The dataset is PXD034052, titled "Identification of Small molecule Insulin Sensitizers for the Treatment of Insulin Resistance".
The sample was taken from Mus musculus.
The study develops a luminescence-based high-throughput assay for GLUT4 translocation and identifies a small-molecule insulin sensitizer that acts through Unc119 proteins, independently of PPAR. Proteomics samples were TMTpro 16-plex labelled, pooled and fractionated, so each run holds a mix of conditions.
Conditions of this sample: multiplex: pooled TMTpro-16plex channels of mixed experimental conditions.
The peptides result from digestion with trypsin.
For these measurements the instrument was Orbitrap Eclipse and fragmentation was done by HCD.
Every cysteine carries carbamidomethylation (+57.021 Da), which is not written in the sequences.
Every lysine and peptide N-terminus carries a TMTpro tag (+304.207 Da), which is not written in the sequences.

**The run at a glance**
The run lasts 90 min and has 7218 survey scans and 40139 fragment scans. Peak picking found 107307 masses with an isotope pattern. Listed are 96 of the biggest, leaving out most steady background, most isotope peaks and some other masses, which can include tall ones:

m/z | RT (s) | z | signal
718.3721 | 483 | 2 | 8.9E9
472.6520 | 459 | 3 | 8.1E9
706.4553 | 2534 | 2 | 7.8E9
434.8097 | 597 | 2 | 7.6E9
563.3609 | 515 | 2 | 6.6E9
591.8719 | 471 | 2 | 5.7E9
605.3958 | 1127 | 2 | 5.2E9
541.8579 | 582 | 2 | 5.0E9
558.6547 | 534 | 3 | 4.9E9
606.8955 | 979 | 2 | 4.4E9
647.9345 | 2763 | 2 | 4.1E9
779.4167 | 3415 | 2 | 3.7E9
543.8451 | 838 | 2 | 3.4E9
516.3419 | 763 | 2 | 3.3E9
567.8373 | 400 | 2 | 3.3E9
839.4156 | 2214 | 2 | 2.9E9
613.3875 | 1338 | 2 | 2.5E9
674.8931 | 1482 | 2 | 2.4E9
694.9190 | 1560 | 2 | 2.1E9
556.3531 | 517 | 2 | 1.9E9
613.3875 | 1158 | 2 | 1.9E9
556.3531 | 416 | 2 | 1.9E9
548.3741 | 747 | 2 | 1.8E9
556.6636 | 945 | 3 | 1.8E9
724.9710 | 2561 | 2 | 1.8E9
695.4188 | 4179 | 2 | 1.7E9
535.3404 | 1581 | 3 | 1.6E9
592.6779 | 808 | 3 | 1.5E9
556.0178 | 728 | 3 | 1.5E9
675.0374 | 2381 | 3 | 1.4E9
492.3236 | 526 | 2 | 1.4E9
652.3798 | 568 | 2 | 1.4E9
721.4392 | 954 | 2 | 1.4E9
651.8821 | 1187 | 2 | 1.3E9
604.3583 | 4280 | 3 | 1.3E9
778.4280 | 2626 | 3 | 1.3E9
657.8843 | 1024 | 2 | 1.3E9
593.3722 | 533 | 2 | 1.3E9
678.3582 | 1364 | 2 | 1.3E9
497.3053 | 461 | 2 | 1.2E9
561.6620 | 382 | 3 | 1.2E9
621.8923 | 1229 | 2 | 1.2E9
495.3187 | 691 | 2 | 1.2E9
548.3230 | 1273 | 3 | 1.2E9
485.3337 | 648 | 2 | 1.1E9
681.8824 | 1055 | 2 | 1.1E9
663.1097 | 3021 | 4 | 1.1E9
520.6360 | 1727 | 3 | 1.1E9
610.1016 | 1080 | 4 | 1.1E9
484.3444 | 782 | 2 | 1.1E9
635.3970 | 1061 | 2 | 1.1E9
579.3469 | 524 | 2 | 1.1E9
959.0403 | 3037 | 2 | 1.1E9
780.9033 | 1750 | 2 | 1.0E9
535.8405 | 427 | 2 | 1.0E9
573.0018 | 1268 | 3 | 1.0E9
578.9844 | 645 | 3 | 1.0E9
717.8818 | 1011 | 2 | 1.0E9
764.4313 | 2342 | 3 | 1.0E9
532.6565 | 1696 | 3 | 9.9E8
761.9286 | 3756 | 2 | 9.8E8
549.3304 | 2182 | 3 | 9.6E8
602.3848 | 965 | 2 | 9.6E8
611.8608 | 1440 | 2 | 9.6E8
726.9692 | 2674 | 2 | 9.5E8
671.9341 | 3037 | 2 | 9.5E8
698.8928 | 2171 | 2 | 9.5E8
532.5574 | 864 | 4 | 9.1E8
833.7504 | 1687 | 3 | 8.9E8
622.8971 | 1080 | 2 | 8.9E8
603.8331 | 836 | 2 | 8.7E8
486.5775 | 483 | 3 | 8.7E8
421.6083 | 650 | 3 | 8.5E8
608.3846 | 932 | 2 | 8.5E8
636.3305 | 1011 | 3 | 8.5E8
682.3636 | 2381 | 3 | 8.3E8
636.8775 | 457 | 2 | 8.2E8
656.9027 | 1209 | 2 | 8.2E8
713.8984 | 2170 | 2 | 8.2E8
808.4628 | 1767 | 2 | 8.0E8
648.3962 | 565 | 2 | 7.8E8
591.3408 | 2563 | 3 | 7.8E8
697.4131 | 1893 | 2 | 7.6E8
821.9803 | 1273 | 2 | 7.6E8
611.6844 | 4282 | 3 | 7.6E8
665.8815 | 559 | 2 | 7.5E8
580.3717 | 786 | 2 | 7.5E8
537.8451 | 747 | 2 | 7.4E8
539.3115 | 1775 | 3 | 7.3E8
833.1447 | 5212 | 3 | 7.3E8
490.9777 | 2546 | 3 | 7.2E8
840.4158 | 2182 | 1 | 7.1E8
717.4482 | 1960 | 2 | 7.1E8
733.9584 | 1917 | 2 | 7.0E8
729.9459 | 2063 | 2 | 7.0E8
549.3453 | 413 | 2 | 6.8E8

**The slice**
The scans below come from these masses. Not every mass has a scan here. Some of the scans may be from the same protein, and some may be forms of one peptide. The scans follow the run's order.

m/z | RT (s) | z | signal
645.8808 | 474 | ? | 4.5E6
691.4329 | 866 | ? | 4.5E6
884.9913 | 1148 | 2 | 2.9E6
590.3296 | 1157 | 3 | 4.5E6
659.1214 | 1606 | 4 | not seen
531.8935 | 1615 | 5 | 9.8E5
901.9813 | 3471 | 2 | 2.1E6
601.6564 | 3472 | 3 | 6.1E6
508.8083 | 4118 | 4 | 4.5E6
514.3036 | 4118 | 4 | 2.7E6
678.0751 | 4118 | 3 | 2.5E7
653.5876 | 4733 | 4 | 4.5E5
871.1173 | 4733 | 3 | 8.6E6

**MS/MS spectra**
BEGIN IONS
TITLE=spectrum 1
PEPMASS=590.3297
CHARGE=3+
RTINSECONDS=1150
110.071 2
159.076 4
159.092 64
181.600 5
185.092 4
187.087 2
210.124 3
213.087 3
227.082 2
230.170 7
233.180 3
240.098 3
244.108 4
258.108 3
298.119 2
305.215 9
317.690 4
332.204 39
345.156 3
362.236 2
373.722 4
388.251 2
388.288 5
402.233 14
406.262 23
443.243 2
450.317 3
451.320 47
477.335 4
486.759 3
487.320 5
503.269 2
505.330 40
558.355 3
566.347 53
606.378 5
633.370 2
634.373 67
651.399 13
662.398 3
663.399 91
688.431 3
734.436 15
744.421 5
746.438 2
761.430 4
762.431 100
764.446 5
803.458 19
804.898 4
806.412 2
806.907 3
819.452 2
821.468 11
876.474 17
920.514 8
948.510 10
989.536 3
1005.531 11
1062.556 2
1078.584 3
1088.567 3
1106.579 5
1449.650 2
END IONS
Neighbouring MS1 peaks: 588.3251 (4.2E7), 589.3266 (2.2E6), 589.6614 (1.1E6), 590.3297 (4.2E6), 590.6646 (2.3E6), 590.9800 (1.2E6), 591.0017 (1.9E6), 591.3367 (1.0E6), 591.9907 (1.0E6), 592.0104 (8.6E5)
Interpretation: TVEQWGTPDK (0.99)
Source protein: E3 ubiquitin-protein ligase NEDD4 (Nedd4, P46935)
Annotation:
762.431: b4
663.399: y3
634.373: b3
159.092: immonium W
566.347: y2
451.320: y1
505.330: b2
332.204: y3++
406.262: b1
803.458: y5-H2O
734.436: a4
402.233: y5-H2O++
1005.531: b6
821.468: y5
948.510: b5
305.215: intact tag
920.514: a5
487.320: b2-H2O
606.378: a3
764.446: y4
744.421: b4-H2O
1106.579: b7
159.076: internal GT
373.722: y4-H2O++
477.335: a2
185.092: internal PD-CO
244.108: internal WG
240.098: internal EQ-H2O
989.536: y6-H2O
213.087: internal PD
1078.584: a7
345.156: internal WGT
1088.567: b7-H2O
258.108: internal EQ
746.438: y4-H2O

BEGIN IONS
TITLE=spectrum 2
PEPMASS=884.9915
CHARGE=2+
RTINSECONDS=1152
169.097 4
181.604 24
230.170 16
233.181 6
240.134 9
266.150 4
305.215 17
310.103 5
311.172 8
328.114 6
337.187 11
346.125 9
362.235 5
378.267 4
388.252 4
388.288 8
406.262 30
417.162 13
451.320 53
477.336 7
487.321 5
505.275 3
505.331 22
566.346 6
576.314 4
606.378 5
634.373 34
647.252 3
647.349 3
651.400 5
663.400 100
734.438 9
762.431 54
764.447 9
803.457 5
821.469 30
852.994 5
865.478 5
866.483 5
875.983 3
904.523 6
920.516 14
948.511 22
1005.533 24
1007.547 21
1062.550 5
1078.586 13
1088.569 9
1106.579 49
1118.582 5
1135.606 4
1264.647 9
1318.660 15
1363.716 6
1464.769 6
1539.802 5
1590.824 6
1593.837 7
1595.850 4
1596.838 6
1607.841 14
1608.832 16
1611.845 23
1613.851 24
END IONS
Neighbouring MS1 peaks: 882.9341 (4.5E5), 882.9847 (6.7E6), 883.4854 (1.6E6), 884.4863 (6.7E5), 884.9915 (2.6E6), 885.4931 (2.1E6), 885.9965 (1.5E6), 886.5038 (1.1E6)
Same neutral mass as scan 1, in a different charge state and at about the same time. The peaks in common include scan 1's b5, b6, b7, y1, y2, y3, y4 and y5.
Interpretation: TVEQWGTPDK (0.99)
Source protein: E3 ubiquitin-protein ligase NEDD4 (Nedd4, P46935)
Annotation:
663.400: y3
762.431: b4
451.320: y1
1106.579: b7
634.373: b3
821.469: y5
406.262: b1
1005.533: b6
948.511: b5
505.331: b2
1007.547: y6
305.215: intact tag
1318.660: b9
920.516: a5
1078.586: a7
1088.569: b7-H2O
734.438: a4
764.447: y4
1264.647: y8
477.336: a2
566.346: y2
1363.716: y9
606.378: a3
803.457: y5-H2O
1118.582: y7-NH3
487.321: b2-H2O
1135.606: y7
378.267: a1
875.983: prec-H2O++

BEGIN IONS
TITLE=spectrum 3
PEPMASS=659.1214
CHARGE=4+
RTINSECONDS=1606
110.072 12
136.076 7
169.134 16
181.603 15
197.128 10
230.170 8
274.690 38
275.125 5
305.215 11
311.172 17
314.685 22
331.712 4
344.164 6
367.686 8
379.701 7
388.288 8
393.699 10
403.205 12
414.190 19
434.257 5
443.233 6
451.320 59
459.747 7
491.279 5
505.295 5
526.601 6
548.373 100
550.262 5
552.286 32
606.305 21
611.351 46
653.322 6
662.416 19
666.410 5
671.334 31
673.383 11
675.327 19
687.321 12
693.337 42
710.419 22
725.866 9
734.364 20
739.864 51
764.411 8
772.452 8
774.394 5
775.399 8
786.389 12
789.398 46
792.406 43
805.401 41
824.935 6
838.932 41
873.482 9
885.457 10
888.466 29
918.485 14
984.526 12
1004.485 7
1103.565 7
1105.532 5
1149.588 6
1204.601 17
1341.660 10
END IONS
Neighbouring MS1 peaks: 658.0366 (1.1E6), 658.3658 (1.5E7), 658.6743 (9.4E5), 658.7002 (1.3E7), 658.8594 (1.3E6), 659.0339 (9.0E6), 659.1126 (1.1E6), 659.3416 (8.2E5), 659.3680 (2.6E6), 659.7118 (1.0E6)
Interpretation: GEDSVPDTVHHVVVPVNPK (0.99)
Source protein: ATP-dependent RNA helicase DDX1 (Ddx1, Q91VR5)
Annotation:
548.373: y2
451.320: y1
739.864: b11++
789.398: b12++
792.406: b5
693.337: b4
838.932: b13++
274.690: y2++
671.334: b10++
888.466: b14++
606.305: b3
675.327: b4-H2O
662.416: y3
1204.601: b9
311.172: internal PVN
169.134: internal VP-CO
687.321: internal PDTVHH
110.072: immonium H
305.215: intact tag
197.128: internal VP
1341.660: b10
764.411: a5
1004.485: b7
526.601: b12+++
275.125: internal HH
1105.532: b8
774.394: b5-H2O
550.262: internal PDTVH
491.279: b2
331.712: y3++

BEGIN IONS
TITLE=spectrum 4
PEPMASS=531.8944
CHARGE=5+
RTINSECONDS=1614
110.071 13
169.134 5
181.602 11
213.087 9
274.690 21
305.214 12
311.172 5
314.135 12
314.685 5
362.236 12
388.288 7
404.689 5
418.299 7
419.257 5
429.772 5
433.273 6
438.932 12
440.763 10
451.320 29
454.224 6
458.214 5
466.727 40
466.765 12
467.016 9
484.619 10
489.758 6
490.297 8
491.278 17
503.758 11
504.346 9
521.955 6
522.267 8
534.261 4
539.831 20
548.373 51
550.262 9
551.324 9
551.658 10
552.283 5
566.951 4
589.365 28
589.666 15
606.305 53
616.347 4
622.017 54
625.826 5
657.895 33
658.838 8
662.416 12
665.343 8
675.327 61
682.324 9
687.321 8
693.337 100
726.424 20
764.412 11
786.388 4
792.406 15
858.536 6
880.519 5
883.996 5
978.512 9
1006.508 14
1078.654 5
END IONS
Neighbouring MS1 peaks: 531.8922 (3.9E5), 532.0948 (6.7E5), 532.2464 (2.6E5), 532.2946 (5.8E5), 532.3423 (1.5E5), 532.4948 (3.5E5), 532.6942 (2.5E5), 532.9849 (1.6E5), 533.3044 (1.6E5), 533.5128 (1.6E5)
Interpretation: no confident match

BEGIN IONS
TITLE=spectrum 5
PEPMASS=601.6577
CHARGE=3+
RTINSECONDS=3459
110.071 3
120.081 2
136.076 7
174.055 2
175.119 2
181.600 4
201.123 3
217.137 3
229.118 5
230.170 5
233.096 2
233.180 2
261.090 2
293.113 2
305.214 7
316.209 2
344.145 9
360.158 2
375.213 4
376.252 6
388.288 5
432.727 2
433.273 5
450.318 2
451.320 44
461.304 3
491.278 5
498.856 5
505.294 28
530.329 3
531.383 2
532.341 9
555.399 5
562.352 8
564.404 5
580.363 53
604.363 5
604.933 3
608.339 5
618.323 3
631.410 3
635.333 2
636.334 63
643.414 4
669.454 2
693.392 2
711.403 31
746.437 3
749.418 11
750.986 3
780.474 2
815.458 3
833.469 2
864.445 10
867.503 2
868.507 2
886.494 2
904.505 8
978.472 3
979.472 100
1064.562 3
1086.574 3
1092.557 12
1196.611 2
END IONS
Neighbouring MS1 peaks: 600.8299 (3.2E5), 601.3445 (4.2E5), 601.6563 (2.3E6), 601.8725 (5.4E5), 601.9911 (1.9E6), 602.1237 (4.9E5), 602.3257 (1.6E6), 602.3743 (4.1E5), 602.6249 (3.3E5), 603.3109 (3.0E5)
Interpretation: AEMLDDLMEK (0.99)
Source protein: Adenylate kinase 2, mitochondrial (Ak2, Q9WTP6)
Annotation:
979.472: b6
636.334: b3
580.363: y2
451.320: y1
711.403: y3
505.294: b2
1092.557: b7
749.418: b4
864.445: b5
344.145: internal LDD
562.352: y2-H2O
305.214: intact tag
376.252: b1
229.118: internal LD
608.339: a3
618.323: b3-H2O
201.123: internal LD-CO
1064.562: a7
261.090: internal EM
360.158: internal MLD
693.392: y3-H2O
233.096: internal EM-CO

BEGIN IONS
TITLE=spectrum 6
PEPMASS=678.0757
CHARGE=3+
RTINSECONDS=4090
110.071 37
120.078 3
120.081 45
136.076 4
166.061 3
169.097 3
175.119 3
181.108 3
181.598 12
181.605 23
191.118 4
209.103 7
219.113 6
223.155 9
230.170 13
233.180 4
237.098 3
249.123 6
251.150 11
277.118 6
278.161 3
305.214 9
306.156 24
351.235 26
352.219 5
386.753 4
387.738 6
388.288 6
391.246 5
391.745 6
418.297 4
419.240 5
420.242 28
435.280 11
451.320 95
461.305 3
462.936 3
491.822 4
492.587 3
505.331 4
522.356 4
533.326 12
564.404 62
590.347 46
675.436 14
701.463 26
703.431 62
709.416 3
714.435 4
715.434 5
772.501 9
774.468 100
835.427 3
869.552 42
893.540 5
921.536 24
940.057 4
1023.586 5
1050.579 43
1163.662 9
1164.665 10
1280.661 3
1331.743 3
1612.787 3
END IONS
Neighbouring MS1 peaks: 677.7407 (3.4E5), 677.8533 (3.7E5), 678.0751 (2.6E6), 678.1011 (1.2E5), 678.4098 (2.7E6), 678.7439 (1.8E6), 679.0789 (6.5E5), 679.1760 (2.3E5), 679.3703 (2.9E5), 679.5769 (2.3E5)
Interpretation: DLGLAFEIPAHIK (0.99)
Source protein: ATP-dependent RNA helicase DDX1 (Ddx1, Q91VR5)
Annotation:
774.468: b5
451.320: y1
703.431: b4
564.404: y2
590.347: b3
120.081: immonium F
1050.579: b7
869.552: y5
110.071: immonium H
420.242: b1
351.235: y3++
701.463: y3
921.536: b6
306.156: internal PAH
675.436: a4
533.326: b2
251.150: internal HI
435.280: y5++
1164.665: b8 isotope
223.155: internal HI-CO
1163.662: b8
772.501: y4
305.214: intact tag
209.103: internal AH
277.118: internal FE
249.123: internal FE-CO
219.113: internal AF
893.540: a6
419.240: internal IPAH
191.118: internal AF-CO
386.753: y4++
505.331: a2
491.822: y6++
169.097: internal PA
181.108: internal AH-CO
1331.743: b10

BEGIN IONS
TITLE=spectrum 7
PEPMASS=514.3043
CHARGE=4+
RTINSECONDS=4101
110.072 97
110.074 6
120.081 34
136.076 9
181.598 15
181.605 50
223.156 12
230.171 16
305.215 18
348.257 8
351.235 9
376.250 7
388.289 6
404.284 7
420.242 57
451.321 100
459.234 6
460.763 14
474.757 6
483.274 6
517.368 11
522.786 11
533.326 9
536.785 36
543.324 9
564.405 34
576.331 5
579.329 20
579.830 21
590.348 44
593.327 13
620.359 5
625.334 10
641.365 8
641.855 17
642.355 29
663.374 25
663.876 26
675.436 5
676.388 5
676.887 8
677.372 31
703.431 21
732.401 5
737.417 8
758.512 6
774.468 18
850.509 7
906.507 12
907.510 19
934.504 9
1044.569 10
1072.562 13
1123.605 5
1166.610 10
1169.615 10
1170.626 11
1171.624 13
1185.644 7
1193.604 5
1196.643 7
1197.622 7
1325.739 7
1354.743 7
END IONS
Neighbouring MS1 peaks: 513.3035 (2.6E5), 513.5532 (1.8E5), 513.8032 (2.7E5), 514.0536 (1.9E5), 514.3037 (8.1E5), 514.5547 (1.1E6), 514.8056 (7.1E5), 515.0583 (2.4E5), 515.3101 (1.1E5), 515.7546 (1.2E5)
Against scan 6, this peptide measures about 21.98 Da heavier. Shared peaks include scan 6's b1, b2, b3, b4, b5, y1, y2 and y3++. Shifted by that mass: scan 6's b7 to 1072.562, b8 to 1185.644.
Interpretation: DLGLAFEIPAHIK with a sodium ion in place of a proton (+21.982 Da) (unlocalised) (0.90)
Source protein: ATP-dependent RNA helicase DDX1 (Ddx1, Q91VR5)
Annotation:
451.321: y1
110.072: immonium H
420.242: b1
590.348: b3
120.081: immonium F
564.405: y2
703.431: b4
774.468: b5
305.215: intact tag
1072.562: b7
1044.569: a7
351.235: y3++
533.326: b2
676.887: y9++ isotope
1185.644: b8
675.436: a4
676.388: y9++

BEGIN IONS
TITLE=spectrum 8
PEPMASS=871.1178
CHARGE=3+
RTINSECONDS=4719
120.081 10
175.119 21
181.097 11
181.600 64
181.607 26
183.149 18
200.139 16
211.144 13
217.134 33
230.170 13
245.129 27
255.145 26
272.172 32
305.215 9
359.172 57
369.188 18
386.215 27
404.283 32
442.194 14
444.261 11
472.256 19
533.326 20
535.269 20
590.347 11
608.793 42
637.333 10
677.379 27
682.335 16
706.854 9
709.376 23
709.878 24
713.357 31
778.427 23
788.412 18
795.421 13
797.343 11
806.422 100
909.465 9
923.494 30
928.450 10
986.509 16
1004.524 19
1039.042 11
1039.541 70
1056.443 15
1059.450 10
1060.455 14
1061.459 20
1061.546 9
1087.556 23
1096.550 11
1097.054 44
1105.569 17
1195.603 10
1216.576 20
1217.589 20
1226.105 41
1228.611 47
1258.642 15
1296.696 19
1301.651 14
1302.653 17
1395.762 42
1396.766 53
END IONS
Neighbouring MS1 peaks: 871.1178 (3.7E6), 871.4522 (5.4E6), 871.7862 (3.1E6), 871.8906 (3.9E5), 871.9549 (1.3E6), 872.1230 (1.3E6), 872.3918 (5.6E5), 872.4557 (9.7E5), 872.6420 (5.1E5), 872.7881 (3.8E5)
Interpretation: DDFLGQVDVPLYPLPTENPR with a sodium ion in place of a proton (+21.982 Da); the site is not settled (0.90)
Source protein: E3 ubiquitin-protein ligase NEDD4 (Nedd4, P46935)
Annotation:
1396.766: y12 isotope
1395.762: y12
272.172: y2
713.357: y6
923.494: y8
386.215: y3
255.145: y2-NH3
1087.556: y19-H2O++
175.119: y1
535.269: b2
1217.589: b8 isotope
1216.576: b8
1296.696: y11
369.188: y3-NH3
682.335: b3
442.194: internal PTEN
795.421: b4
1096.550: y19++
1039.042: y18++
120.081: immonium F
305.215: intact tag

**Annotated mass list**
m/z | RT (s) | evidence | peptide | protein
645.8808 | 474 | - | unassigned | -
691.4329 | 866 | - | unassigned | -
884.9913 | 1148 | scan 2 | TVEQWGTPDK | Nedd4
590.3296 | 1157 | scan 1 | TVEQWGTPDK | Nedd4
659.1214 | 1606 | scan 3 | GEDSVPDTVHHVVVPVNPK | Ddx1
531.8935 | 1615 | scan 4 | unassigned | -
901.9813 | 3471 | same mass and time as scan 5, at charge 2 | AEMLDDLMEK | Ak2
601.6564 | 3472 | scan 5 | AEMLDDLMEK | Ak2
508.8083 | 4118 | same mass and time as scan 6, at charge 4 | DLGLAFEIPAHIK | Ddx1
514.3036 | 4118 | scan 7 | DLGLAFEIPAHIK and a sodium ion in place of a proton (+21.982 Da), position not fixed by the fragments | Ddx1
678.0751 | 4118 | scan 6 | DLGLAFEIPAHIK | Ddx1
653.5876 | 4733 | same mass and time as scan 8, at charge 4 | DDFLGQVDVPLYPLPTENPR plus a sodium ion in place of a proton (+21.982 Da), site not determined | Nedd4
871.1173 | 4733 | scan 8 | DDFLGQVDVPLYPLPTENPR with a sodium ion in place of a proton (+21.982 Da); the site is not settled | Nedd4

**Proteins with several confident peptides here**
- Scans 1, 2 and 8: 2 peptides of E3 ubiquitin-protein ligase NEDD4 (Nedd4, P46935). These scans cover residues 159-178 and 838-847 of its 887 residues.
- Scans 3, 6 and 7: 2 peptides of ATP-dependent RNA helicase DDX1 (Ddx1, Q91VR5). These scans cover residues 211-223 and 433-451 of its 740 residues.